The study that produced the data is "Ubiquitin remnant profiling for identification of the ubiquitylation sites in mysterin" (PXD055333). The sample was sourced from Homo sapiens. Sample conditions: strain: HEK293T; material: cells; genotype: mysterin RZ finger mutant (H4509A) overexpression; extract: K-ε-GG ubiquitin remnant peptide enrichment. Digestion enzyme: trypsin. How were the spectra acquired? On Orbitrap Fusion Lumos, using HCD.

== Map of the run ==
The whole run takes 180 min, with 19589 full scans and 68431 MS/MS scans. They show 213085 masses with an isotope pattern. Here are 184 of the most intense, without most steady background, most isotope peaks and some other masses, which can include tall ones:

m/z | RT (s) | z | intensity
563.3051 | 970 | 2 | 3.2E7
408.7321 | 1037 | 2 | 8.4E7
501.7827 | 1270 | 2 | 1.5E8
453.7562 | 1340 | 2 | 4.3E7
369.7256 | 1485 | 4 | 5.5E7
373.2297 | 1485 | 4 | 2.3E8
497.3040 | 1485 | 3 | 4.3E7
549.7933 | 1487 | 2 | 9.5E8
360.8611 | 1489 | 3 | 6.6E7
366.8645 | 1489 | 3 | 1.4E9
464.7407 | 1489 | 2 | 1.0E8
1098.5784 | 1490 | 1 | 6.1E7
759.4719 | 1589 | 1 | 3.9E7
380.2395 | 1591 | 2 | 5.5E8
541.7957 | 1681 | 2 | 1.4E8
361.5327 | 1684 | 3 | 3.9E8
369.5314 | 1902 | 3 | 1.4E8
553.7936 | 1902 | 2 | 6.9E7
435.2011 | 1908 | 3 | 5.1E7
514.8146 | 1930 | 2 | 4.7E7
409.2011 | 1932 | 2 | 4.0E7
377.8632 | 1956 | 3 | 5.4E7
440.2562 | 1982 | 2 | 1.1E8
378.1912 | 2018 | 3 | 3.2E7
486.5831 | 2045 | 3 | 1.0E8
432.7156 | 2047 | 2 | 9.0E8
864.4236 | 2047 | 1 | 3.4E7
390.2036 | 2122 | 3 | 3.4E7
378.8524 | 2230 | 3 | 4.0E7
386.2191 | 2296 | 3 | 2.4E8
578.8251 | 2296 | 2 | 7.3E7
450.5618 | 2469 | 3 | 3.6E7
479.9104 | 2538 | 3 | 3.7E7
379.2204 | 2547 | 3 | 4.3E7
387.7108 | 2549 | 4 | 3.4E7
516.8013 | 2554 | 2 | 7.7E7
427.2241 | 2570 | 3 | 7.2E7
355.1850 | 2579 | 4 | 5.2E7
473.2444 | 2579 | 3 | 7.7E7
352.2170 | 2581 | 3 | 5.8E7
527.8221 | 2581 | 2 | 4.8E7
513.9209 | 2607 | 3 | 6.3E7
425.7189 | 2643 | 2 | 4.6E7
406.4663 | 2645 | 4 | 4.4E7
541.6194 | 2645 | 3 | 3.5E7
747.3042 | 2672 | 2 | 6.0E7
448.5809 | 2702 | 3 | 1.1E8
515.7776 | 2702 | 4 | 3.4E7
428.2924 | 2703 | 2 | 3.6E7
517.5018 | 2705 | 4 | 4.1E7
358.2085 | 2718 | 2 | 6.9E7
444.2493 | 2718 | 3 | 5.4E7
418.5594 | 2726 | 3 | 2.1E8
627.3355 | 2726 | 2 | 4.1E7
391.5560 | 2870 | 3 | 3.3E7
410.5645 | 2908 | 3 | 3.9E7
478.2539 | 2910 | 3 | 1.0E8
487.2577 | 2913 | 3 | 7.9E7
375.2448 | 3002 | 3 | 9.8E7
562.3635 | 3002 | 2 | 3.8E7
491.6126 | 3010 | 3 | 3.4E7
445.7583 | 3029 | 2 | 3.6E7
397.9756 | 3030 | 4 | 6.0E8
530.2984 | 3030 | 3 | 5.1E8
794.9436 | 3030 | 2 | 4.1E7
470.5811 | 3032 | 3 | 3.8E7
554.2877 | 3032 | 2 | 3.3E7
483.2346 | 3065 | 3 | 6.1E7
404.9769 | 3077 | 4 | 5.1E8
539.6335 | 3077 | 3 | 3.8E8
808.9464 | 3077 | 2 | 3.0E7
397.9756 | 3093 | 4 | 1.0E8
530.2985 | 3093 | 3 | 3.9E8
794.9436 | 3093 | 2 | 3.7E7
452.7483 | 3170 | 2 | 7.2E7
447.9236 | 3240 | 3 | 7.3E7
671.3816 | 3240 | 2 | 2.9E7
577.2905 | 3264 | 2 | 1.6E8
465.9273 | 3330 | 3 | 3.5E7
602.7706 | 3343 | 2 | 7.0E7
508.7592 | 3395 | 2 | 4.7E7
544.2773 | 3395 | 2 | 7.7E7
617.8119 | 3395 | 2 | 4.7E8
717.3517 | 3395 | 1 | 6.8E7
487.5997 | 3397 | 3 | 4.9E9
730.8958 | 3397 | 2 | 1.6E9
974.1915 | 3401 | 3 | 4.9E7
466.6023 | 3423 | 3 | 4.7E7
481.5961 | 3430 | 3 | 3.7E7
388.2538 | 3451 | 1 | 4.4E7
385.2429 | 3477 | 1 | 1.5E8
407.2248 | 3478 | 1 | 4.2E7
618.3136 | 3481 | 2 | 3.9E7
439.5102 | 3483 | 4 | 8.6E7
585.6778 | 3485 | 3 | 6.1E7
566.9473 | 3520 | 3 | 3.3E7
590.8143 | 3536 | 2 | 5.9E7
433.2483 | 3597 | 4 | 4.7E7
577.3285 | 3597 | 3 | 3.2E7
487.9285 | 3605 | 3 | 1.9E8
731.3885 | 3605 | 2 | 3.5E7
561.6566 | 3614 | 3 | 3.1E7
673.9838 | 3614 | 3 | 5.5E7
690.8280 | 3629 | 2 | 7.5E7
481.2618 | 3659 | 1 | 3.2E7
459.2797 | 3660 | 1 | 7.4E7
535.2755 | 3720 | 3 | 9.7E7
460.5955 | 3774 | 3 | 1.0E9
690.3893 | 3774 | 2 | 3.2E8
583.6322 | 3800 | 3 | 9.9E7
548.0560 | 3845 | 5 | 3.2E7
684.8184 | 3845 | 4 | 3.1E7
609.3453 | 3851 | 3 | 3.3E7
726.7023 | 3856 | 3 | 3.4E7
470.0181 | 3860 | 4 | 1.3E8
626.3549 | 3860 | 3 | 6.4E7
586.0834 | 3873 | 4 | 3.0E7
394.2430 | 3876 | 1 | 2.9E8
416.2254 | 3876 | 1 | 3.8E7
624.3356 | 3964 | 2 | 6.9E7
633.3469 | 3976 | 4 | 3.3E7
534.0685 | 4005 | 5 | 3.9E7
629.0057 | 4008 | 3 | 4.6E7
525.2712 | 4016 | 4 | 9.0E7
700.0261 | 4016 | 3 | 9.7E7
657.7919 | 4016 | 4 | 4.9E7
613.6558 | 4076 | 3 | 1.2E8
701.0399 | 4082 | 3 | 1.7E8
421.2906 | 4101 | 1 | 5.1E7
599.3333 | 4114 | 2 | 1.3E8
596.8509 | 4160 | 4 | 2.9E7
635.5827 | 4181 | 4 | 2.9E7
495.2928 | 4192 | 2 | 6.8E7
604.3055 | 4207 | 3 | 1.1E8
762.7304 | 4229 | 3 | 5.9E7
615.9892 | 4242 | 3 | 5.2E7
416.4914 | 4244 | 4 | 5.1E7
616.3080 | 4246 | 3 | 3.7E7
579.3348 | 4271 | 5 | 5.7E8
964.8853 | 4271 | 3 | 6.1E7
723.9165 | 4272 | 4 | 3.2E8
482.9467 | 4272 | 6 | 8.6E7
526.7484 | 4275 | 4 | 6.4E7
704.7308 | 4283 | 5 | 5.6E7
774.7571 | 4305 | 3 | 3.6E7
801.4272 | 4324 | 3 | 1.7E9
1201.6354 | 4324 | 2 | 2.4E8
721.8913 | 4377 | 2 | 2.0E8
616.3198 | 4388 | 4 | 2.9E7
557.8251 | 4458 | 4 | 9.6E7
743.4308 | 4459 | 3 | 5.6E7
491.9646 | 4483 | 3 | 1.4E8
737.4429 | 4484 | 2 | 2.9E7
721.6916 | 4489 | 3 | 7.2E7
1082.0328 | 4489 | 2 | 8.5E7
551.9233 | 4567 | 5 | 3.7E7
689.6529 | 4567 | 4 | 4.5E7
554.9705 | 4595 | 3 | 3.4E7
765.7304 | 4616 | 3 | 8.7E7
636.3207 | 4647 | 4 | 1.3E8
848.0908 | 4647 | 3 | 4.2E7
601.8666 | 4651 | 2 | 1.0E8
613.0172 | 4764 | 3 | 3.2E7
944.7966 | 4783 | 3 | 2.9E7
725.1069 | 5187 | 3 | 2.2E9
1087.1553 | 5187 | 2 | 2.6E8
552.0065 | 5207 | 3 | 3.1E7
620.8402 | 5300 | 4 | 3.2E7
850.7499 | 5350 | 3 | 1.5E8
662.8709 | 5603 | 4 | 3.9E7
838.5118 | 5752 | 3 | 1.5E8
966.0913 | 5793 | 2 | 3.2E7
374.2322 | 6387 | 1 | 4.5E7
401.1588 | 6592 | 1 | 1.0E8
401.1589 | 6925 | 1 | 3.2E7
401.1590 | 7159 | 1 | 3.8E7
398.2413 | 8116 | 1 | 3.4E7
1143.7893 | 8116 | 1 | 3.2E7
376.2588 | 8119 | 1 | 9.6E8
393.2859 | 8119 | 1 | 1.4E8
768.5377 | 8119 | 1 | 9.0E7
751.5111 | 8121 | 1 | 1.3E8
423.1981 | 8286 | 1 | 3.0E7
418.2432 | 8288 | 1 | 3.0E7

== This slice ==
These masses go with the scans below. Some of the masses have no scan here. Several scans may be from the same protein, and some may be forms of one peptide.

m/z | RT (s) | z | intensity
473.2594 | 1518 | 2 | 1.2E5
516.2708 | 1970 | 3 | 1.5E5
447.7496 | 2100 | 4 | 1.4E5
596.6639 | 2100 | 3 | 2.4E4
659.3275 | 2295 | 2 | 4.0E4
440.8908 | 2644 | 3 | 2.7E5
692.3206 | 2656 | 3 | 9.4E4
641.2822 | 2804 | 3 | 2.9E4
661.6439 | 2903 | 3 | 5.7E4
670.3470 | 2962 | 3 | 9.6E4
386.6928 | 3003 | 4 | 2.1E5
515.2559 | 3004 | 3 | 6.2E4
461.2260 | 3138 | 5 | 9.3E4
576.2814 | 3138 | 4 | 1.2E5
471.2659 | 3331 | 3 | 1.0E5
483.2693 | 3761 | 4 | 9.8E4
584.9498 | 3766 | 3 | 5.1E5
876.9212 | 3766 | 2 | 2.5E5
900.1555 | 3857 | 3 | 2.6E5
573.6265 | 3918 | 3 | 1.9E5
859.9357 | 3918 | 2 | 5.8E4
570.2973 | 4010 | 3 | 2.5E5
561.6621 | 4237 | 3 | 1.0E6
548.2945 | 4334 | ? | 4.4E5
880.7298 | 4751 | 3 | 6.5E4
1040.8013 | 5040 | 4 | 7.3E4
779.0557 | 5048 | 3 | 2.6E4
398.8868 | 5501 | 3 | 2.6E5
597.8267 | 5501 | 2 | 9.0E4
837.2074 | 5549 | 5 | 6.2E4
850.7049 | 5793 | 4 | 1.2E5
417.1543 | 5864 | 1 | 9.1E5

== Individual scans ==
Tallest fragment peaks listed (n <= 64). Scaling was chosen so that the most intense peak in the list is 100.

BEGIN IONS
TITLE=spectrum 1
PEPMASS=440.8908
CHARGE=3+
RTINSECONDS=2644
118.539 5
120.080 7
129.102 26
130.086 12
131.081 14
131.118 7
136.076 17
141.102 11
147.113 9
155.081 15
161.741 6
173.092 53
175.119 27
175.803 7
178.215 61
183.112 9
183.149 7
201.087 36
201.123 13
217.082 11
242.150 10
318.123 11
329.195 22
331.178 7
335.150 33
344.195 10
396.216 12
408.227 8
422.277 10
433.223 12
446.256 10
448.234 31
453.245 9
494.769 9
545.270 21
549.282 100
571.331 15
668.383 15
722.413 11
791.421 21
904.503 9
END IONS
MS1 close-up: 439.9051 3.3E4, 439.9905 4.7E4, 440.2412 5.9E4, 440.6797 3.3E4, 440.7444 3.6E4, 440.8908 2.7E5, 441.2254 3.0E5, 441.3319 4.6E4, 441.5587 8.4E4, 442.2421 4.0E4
Interpreted peaks: 175.12 = y1 +R, 335.15 = y2 +C[Carbamidomethyl], 448.23 = y3 +I, 549.28 = y4 +T, 791.42 = y5 +K[GG], 396.22 = y5^2, 904.50 = y6 +L, 201.09 = b2 +AE, 318.12 = y2-NH3, 173.09 = a2, 217.08 = internal TD, 344.20 = internal K[GG]T
Match: AETDLK[GG]TIC[Carbamidomethyl]R
Certainty: near certain
Other contenders: -
From: DNA polymerase epsilon catalytic subunit A (POLE, Q07864)

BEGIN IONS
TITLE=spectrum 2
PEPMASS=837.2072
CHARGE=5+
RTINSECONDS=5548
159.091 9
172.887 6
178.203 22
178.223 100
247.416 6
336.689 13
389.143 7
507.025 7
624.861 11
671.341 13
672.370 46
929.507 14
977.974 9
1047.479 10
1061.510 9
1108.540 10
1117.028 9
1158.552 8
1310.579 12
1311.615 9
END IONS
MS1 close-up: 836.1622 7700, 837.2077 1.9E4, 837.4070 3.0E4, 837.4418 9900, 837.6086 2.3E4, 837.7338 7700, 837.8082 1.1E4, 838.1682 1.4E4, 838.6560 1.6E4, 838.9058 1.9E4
Interpreted peaks: nothing assigned
Match: none found

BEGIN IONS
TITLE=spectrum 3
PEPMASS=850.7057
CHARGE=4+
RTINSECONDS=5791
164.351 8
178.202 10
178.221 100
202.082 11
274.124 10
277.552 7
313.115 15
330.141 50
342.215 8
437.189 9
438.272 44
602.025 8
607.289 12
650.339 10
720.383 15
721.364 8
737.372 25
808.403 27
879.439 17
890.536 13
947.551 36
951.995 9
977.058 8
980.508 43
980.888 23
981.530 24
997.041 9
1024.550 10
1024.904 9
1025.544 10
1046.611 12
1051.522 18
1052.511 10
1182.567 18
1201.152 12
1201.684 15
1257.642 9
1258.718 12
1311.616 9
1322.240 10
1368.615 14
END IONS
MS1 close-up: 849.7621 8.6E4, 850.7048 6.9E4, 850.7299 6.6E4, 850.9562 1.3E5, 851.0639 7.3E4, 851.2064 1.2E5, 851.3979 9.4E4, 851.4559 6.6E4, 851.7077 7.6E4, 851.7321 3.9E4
Interpreted peaks: 438.27 = y4, 890.54 = y8, 947.55 = y9 +G, 1046.61 = y10 +V, 1201.15 = y21^2, 202.08 = b2 +SN, 330.14 = b3 +Q, 313.12 = b3-NH3
Match: SNQMPSLGALYSAEHGLLLEK[GG]VGPELLPPPK
Certainty: toss-up
Other contenders: -
From: DNA polymerase epsilon catalytic subunit A (POLE, Q07864), if the peptide is right
Likely co-fragmented peptide: LC[Carbamidomethyl]YVALDFEQEMATAASSSSLEK (3+), giving 274.12 = b2, 607.29 = b5, 808.40 = y8, 879.44 = y9, 1051.52 = y11, 1182.57 = y12, 1368.62 = b11

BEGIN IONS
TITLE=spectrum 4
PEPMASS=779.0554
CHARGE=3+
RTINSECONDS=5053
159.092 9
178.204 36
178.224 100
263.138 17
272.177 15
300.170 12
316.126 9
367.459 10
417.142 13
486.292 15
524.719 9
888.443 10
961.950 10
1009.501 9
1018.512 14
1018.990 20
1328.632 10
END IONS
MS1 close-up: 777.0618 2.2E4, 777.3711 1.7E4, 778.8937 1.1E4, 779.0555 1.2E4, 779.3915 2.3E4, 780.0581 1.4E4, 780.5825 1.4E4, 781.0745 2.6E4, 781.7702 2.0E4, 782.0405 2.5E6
Interpreted peaks: 486.29 = y4, 961.95 = y16^2, 1018.51 = y17^2 +L, 300.17 = b2 +WL, 1009.50 = y17-H2O^2, 272.18 = a2, 316.13 = internal NSN, 159.09 = Imm-W
Match: WLLFFHFGKNENSNDPELK
Certainty: toss-up
Other contenders: -
From: DnaJ homolog subfamily C member 10 (DNAJC10, Q8IXB1), if the peptide is right

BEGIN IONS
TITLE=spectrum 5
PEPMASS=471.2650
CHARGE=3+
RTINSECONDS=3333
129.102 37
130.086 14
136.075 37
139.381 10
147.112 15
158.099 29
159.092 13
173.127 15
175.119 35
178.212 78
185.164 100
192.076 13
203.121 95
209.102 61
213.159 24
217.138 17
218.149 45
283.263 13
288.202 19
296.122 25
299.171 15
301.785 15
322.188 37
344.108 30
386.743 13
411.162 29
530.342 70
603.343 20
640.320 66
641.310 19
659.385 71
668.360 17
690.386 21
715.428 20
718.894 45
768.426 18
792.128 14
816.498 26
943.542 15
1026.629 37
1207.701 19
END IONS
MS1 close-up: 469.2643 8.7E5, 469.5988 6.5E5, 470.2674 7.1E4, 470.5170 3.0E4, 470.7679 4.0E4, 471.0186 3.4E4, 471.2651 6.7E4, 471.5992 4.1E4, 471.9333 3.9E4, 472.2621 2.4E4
Interpreted peaks: 175.12 = y1 +R, 288.20 = y2 +L, 530.34 = y3 +K[GG], 659.39 = y4 +E, 386.74 = y5^2 +L, 943.54 = y7 +GN, 209.10 = b2 +AH, 322.19 = b3 +L, 640.32 = b6 +FGN
Match: AHLFGNLEK[GG]LR
Certainty: near certain
Other contenders: -
From: Puratrophin-1 (PLEKHG4, Q58EX7)

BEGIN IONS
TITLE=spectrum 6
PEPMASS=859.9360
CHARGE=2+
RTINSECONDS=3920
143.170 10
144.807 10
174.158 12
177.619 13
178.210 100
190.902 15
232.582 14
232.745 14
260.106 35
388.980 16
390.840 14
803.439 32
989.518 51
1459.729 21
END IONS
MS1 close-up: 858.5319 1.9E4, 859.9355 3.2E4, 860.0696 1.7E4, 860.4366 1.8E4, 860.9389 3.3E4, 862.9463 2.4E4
Interpreted peaks: 803.44 = y7, 989.52 = y8 +W, 260.11 = b2 +VC[Carbamidomethyl]
Match: VC[Carbamidomethyl]VEK[GG]WNLLNSSR
Certainty: very likely
Other contenders: -
From: Eukaryotic elongation factor 2 kinase (EEF2K, O00418)

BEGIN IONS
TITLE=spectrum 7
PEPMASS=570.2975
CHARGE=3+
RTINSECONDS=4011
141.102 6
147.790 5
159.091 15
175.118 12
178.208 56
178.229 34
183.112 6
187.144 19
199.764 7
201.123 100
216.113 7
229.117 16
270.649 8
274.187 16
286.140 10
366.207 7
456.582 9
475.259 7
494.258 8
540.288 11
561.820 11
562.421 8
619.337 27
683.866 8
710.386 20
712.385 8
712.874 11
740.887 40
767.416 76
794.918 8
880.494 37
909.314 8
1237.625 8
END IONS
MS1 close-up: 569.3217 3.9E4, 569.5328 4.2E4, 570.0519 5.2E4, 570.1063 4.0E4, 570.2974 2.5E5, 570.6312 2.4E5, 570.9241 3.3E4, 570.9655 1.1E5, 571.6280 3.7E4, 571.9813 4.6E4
Interpreted peaks: 175.12 = y1 +R, 274.19 = y2 +V, 540.29 = y4 +HE, 270.65 = y4^2, 710.39 = y6 +GL, 767.42 = y7 +G, 880.49 = y8 +I, 561.82 = y9^2 +K[GG], 619.34 = y10^2 +D, 712.39 = y11^2 +W, 740.89 = y12^2 +G, 494.26 = y12^3, 229.12 = b2 +DL, 286.14 = b3 +G, 201.12 = a2, 159.09 = Imm-W
Match: DLGWDK[GG]IGGLHEVR
Certainty: near certain
Other contenders: -
From: Peroxisomal ATPase PEX1 (PEX1, O43933)

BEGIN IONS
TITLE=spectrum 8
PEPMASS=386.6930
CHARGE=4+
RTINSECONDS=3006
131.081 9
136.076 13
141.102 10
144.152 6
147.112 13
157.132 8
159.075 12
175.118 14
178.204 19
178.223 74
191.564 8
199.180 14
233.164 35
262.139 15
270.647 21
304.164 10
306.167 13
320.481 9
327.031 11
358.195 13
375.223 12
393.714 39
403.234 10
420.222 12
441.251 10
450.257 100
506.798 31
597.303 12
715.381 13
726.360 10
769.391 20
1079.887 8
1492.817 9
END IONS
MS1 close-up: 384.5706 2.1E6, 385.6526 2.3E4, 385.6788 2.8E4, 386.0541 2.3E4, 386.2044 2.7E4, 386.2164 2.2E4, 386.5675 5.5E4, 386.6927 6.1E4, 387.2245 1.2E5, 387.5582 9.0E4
Interpreted peaks: 175.12 = y1 +R, 304.16 = y2 +E, 403.23 = y3 +V, 270.65 = y4^2 +H, 306.17 = y5^2 +A, 726.36 = y6 +D, 420.22 = y7^2 +L, 262.14 = y4-NH3^2
Match: EAFDK[GG]LDAHVER
Certainty: near certain
Other contenders: -
From: Peroxisomal ATPase PEX1 (PEX1, O43933)

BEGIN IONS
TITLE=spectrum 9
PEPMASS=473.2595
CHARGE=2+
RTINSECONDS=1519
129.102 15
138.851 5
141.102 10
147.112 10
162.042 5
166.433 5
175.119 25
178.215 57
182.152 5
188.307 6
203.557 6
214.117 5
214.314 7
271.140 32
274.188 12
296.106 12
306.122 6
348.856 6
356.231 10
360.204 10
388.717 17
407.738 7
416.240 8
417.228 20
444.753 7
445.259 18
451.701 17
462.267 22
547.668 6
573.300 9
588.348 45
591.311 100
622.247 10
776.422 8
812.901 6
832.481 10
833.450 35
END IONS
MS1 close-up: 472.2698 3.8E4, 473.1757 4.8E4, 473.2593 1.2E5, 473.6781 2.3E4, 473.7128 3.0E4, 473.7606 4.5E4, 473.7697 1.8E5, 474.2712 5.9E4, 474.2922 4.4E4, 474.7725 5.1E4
Interpreted peaks: nothing assigned
Match: unassigned

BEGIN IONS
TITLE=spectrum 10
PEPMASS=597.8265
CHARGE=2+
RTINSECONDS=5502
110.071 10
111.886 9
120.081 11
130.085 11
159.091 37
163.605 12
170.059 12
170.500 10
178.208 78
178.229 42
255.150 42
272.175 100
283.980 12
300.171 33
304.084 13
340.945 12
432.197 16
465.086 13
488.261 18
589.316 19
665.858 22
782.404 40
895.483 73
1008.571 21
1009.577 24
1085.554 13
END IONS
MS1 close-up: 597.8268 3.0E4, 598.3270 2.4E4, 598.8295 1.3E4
Interpreted peaks: 488.26 = y4, 782.40 = y6 +FF, 895.48 = y7 +L, 1008.57 = y8 +L, 300.17 = b2 +WL, 130.09 = y1-NH3, 272.18 = a2, 589.32 = p-NH3^2, 110.07 = Imm-H, 120.08 = Imm-F, 159.09 = Imm-W, 1009.58 = y8+i
Match: WLLFFHFGK
Certainty: near certain
Other contenders: -
From: DnaJ homolog subfamily C member 10 (DNAJC10, Q8IXB1)

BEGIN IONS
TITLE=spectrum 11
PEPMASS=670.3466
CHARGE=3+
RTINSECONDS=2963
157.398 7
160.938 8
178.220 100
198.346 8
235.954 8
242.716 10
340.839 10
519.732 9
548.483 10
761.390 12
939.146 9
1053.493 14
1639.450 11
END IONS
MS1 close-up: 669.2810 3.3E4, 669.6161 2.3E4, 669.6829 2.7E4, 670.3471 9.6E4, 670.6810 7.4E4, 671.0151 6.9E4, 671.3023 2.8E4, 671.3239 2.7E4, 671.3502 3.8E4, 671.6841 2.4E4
Interpreted peaks: 761.39 = y6, 1053.49 = y8 +YE
Match: K[GG]GWLTKQYEDGQWKK
Certainty: long shot
Other contenders: KGWLTK[GG]QYEDGQWKK, long shot
The fragments leave the site open.
From: Myosin phosphatase Rho-interacting protein (MPRIP, Q6WCQ1), if the peptide is right

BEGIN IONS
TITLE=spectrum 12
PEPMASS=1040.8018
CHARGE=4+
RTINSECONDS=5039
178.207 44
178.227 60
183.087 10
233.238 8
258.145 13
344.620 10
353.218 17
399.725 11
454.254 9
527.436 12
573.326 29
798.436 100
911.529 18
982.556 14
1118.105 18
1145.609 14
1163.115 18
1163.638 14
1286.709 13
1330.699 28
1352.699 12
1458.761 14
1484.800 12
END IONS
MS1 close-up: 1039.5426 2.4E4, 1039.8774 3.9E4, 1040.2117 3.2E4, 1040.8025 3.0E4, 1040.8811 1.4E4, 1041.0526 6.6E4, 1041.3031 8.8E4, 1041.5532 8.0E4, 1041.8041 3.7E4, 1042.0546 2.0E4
Interpreted peaks: 573.33 = y5, 798.44 = y7 +PQ, 399.73 = y7^2, 911.53 = y8 +I, 982.56 = y9 +A, 1145.61 = y10 +Y, 1330.70 = y12 +GQ, 1458.76 = y13 +Q, 258.15 = b3 +GVT, 1484.80 = b13, 1163.12 = b22^2, 353.22 = b4-H2O
Match: GVTIPYRPK[GG]PSSSPVIFAGGQAYTIQGQYAIPQPDLTK
Certainty: very likely
Other contenders: -
From: a variant or close relative of Poly(rC)-binding protein 2 (PCBP2, Q15366)

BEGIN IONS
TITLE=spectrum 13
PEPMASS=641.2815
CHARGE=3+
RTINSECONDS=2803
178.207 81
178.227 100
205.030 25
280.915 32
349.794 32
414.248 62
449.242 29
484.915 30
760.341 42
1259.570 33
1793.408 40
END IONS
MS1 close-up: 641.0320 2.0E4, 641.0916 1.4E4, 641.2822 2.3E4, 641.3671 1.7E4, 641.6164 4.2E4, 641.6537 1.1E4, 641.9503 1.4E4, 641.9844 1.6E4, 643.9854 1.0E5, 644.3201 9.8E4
Interpreted peaks: 414.25 = y4, 760.34 = y7 +AC[Carbamidomethyl]D, 1259.57 = y11
Match: GVC[Carbamidomethyl]SC[Carbamidomethyl]VEAGK[GG]AC[Carbamidomethyl]DPAAR
Certainty: toss-up
Other contenders: -
From: DNA (cytosine-5)-methyltransferase 1 (DNMT1, P26358), if the peptide is right

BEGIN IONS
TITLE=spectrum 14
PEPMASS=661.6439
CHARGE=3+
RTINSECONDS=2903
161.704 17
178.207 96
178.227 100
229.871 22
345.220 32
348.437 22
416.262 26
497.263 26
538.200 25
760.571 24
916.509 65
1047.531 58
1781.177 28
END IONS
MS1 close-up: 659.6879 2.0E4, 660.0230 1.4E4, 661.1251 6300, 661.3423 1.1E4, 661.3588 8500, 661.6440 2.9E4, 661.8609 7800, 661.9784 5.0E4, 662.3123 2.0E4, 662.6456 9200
Interpreted peaks: 345.22 = y3 +GIR, 416.26 = y4 +A, 1047.53 = y8
Match: VDC[Carbamidomethyl]QAYAQTC[Carbamidomethyl]QK[GG]AGIR
Certainty: toss-up
Other contenders: -
From: DnaJ homolog subfamily C member 10 (DNAJC10, Q8IXB1), if the peptide is right

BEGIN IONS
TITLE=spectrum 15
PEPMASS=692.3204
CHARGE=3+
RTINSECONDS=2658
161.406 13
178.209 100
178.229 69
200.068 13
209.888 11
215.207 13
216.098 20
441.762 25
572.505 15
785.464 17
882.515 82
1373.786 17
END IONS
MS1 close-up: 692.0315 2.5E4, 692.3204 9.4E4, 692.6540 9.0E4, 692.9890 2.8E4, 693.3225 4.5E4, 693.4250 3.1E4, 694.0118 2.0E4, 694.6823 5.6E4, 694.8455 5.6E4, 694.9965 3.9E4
Interpreted peaks: 785.46 = y6, 882.52 = y7 +P, 441.76 = y7^2, 216.10 = b2 +SQ
Match: SQSGEDESMNQPGPIK[GG]TR
Certainty: toss-up
Other contenders: -
From: Peroxisomal ATPase PEX1 (PEX1, O43933), if the peptide is right

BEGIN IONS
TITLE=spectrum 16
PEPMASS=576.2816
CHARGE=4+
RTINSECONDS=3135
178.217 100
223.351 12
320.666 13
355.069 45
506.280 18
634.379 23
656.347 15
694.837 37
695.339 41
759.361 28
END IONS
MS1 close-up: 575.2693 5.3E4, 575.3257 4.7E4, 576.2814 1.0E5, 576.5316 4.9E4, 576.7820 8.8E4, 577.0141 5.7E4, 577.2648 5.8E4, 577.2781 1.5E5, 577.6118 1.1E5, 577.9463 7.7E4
Interpreted peaks: 506.28 = y4, 634.38 = y5 +K, 694.84 = y12^2, 759.36 = y13^2 +E, 656.35 = b4, 695.34 = y12^2+i
Match: LK[GG]NWEEGGYFNTDKPHPR
Certainty: very likely
Other contenders: -
From: Fatty acid CoA ligase Acsl3 (ACSL3, O95573)

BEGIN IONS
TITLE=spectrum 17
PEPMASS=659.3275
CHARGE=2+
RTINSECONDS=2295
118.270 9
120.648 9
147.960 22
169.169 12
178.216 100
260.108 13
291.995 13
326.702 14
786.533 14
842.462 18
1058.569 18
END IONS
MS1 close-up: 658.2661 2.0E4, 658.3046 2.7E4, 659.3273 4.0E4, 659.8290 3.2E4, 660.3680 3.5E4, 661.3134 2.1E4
Interpreted peaks: 842.46 = y6, 260.11 = b2 +QM
Match: QMSEPLDQK[GG]K
Certainty: toss-up
Other contenders: -
From: Peroxisomal ATPase PEX1 (PEX1, O43933), if the peptide is right

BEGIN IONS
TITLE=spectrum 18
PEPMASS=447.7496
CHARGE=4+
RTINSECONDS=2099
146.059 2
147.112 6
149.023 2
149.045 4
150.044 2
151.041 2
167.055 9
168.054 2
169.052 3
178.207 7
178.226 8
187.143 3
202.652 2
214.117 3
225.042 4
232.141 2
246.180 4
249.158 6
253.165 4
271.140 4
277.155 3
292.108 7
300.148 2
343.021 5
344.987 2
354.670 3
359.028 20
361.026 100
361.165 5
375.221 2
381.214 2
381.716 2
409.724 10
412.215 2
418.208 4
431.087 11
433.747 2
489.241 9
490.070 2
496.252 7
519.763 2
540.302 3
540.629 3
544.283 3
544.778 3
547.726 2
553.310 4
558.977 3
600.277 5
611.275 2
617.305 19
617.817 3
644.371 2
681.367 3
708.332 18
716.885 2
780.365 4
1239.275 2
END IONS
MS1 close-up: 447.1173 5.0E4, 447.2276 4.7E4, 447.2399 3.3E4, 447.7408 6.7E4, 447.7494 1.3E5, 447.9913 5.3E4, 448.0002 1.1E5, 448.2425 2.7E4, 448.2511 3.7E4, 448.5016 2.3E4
Interpreted peaks: 496.25 = y4, 611.28 = y5 +D, 708.33 = y6 +P, 354.67 = y6^2, 617.31 = y11^2, 681.37 = y12^2 +K, 716.89 = y13^2 +A, 558.98 = y14^3 +K[GG]
Match: IK[GG]AKPVNSKPDSAYR
Certainty: very likely
Other contenders: -
From: Fatty acid CoA ligase Acsl3 (ACSL3, O95573)

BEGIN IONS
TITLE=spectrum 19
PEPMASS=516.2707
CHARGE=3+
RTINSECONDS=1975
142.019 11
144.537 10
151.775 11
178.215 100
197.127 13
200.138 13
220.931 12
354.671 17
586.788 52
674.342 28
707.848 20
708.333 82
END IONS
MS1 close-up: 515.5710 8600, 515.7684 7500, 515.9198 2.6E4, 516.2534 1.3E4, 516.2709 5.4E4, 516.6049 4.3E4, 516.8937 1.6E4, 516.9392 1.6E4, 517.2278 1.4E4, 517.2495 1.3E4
Interpreted peaks: 708.33 = y6, 354.67 = y6^2, 674.34 = y11^2, 200.14 = b2 +AK
Match: AKPVNSK[GG]PDSAYR
Certainty: toss-up
Other contenders: -
From: Fatty acid CoA ligase Acsl3 (ACSL3, O95573), if the peptide is right

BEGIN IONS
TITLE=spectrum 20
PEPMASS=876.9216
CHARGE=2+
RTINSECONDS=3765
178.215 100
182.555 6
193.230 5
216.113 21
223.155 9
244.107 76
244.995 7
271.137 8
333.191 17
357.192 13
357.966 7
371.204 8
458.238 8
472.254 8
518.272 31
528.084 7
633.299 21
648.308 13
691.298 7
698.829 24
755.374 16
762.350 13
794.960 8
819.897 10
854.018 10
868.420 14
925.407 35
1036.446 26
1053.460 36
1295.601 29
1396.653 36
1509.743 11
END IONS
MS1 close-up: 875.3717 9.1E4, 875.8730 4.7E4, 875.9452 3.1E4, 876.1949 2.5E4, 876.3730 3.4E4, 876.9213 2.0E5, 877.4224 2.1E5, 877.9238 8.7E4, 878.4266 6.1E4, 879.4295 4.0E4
Interpreted peaks: 333.19 = y2 +WK, 518.27 = y4 +GQ, 633.30 = y5 +D, 762.35 = y6 +E, 925.41 = y7 +Y, 1053.46 = y8 +Q, 1295.60 = y9 +K[GG], 648.31 = y9^2, 1396.65 = y10 +T, 698.83 = y10^2, 1509.74 = y11 +L, 755.37 = y11^2, 244.11 = b2 +GW, 357.19 = b3 +L, 458.24 = b4 +T, 1036.45 = y8-NH3, 216.11 = a2, 868.42 = p-NH3^2, 371.20 = internal K[GG]Q, 472.25 = internal TK[GG]Q
Match: GWLTK[GG]QYEDGQWK
Certainty: near certain
Other contenders: -
From: Myosin phosphatase Rho-interacting protein (MPRIP, Q6WCQ1)

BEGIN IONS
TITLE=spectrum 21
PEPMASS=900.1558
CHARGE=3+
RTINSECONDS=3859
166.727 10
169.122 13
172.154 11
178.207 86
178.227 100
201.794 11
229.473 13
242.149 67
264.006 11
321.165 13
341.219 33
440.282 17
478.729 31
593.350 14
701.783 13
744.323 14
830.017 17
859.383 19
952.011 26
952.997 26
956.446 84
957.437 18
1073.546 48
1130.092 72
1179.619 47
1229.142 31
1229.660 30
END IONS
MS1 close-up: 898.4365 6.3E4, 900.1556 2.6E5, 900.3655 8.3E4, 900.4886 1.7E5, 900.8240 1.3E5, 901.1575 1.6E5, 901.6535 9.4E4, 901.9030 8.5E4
Interpreted peaks: 952.01 = y17^2, 1073.55 = y19^2 +NE, 1130.09 = y20^2 +L, 1179.62 = y21^2 +V, 1229.14 = y22^2 +V, 242.15 = b2 +LQ, 341.22 = b3 +V, 440.28 = b4 +V
Match: LQVVLNESNADTYAGRPLPSK[GG]AIK
Certainty: toss-up
Other contenders: LQVVLNESNADTYAGRPLPSKAIK[GG], long shot
The fragments leave the site open.
From: Structural maintenance of chromosomes flexible hinge domain-containing protein 1 (SMCHD1, A6NHR9), if the peptide is right

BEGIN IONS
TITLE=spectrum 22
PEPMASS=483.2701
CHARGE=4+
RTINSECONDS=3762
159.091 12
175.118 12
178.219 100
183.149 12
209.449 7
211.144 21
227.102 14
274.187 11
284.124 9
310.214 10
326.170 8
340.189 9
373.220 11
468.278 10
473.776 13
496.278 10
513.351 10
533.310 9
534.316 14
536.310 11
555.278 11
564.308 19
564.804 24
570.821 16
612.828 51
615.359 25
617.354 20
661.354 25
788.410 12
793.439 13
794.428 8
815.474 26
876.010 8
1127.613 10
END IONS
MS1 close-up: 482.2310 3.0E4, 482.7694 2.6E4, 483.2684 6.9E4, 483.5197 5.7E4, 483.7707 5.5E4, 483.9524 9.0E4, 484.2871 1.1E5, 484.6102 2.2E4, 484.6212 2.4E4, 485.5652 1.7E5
Interpreted peaks: 175.12 = y1 +R, 274.19 = y2 +V, 788.41 = y6, 1127.61 = y8 +PK[GG], 564.31 = y8^2, 612.83 = y9^2 +P, 661.35 = y10^2 +P, 496.28 = b5, 284.12 = internal GPE, 340.19 = internal PEL, 564.80 = y8^2+i
Match: VGPELLPPPK[GG]HTFEVR
Certainty: very likely
Other contenders: -
From: DNA polymerase epsilon catalytic subunit A (POLE, Q07864)

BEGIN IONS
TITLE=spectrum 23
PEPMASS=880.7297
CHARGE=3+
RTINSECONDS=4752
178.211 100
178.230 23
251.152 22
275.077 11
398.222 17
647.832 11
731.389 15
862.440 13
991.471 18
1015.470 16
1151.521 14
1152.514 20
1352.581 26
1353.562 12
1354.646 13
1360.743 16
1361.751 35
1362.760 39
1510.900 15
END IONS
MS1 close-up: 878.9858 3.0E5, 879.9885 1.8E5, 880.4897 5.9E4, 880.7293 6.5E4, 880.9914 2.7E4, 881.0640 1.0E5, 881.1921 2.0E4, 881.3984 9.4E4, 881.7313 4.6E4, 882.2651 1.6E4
Interpreted peaks: 731.39 = y6, 862.44 = y7 +M, 991.47 = y8 +E, 1151.52 = y9 +C[Carbamidomethyl], 1352.58 = y11 +NS, 1015.47 = b8
Match: GLK[GG]GTWEELC[Carbamidomethyl]NSC[Carbamidomethyl]EMENEVLK
Certainty: very likely
Other contenders: -
From: Fatty acid CoA ligase Acsl3 (ACSL3, O95573)

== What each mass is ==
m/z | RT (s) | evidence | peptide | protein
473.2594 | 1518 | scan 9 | unknown | -
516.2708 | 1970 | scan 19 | AKPVNSK[GG]PDSAYR (uncertain) | ACSL3, if the peptide is right
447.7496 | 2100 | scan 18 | IK[GG]AKPVNSKPDSAYR | ACSL3
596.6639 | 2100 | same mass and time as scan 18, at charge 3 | IK[GG]AKPVNSKPDSAYR | ACSL3
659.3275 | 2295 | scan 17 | QMSEPLDQK[GG]K (uncertain) | PEX1, if the peptide is right
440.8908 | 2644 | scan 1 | AETDLK[GG]TIC[Carbamidomethyl]R | POLE
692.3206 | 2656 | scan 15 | SQSGEDESMNQPGPIK[GG]TR (uncertain) | PEX1, if the peptide is right
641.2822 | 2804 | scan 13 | GVC[Carbamidomethyl]SC[Carbamidomethyl]VEAGK[GG]AC[Carbamidomethyl]DPAAR (uncertain) | DNMT1, if the peptide is right
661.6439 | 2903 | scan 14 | VDC[Carbamidomethyl]QAYAQTC[Carbamidomethyl]QK[GG]AGIR (uncertain) | DNAJC10, if the peptide is right
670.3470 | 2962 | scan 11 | K[GG]GWLTKQYEDGQWKK (only a guess) | MPRIP, if the peptide is right
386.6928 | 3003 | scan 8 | EAFDK[GG]LDAHVER | PEX1
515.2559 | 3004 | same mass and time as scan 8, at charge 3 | EAFDK[GG]LDAHVER | PEX1
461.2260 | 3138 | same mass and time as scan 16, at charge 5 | LK[GG]NWEEGGYFNTDKPHPR | ACSL3
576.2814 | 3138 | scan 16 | LK[GG]NWEEGGYFNTDKPHPR | ACSL3
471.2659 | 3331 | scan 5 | AHLFGNLEK[GG]LR | PLEKHG4
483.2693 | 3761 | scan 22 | VGPELLPPPK[GG]HTFEVR | POLE
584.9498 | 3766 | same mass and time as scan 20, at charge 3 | GWLTK[GG]QYEDGQWK | MPRIP
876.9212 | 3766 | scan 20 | GWLTK[GG]QYEDGQWK | MPRIP
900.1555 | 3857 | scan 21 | LQVVLNESNADTYAGRPLPSK[GG]AIK (only a guess) | SMCHD1, if the peptide is right
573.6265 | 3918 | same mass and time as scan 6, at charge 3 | VC[Carbamidomethyl]VEK[GG]WNLLNSSR | EEF2K
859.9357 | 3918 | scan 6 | VC[Carbamidomethyl]VEK[GG]WNLLNSSR | EEF2K
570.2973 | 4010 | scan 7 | DLGWDK[GG]IGGLHEVR | PEX1
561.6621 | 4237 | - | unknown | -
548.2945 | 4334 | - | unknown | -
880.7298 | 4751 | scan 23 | GLK[GG]GTWEELC[Carbamidomethyl]NSC[Carbamidomethyl]EMENEVLK | ACSL3
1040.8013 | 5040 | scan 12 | GVTIPYRPK[GG]PSSSPVIFAGGQAYTIQGQYAIPQPDLTK | a variant or close relative of PCBP2
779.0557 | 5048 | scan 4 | WLLFFHFGKNENSNDPELK (uncertain) | DNAJC10, if the peptide is right
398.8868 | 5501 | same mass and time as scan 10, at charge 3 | WLLFFHFGK | DNAJC10
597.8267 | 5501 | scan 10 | WLLFFHFGK | DNAJC10
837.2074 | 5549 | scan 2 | unknown | -
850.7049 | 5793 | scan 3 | SNQMPSLGALYSAEHGLLLEK[GG]VGPELLPPPK (uncertain) | POLE, if the peptide is right
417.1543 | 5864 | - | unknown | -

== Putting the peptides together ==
- Scans 1 and 22: 2 peptides of DNA polymerase epsilon catalytic subunit A (POLE, Q07864). These scans cover residues 1541-1566 of its 2286 residues. Scan 3 may belong here too.
- Scans 7 and 8: 2 peptides of Peroxisomal ATPase PEX1 (PEX1, O43933). These scans cover residues 615-626 and 836-849 of its 1283 residues. Scans 15 and 17 may belong here too.
- Scans 16, 18 and 23: 3 peptides of Fatty acid CoA ligase Acsl3 (ACSL3, O95573). These scans cover residues 55-69, 508-525 and 640-660 of its 720 residues. Scan 19 may belong here too.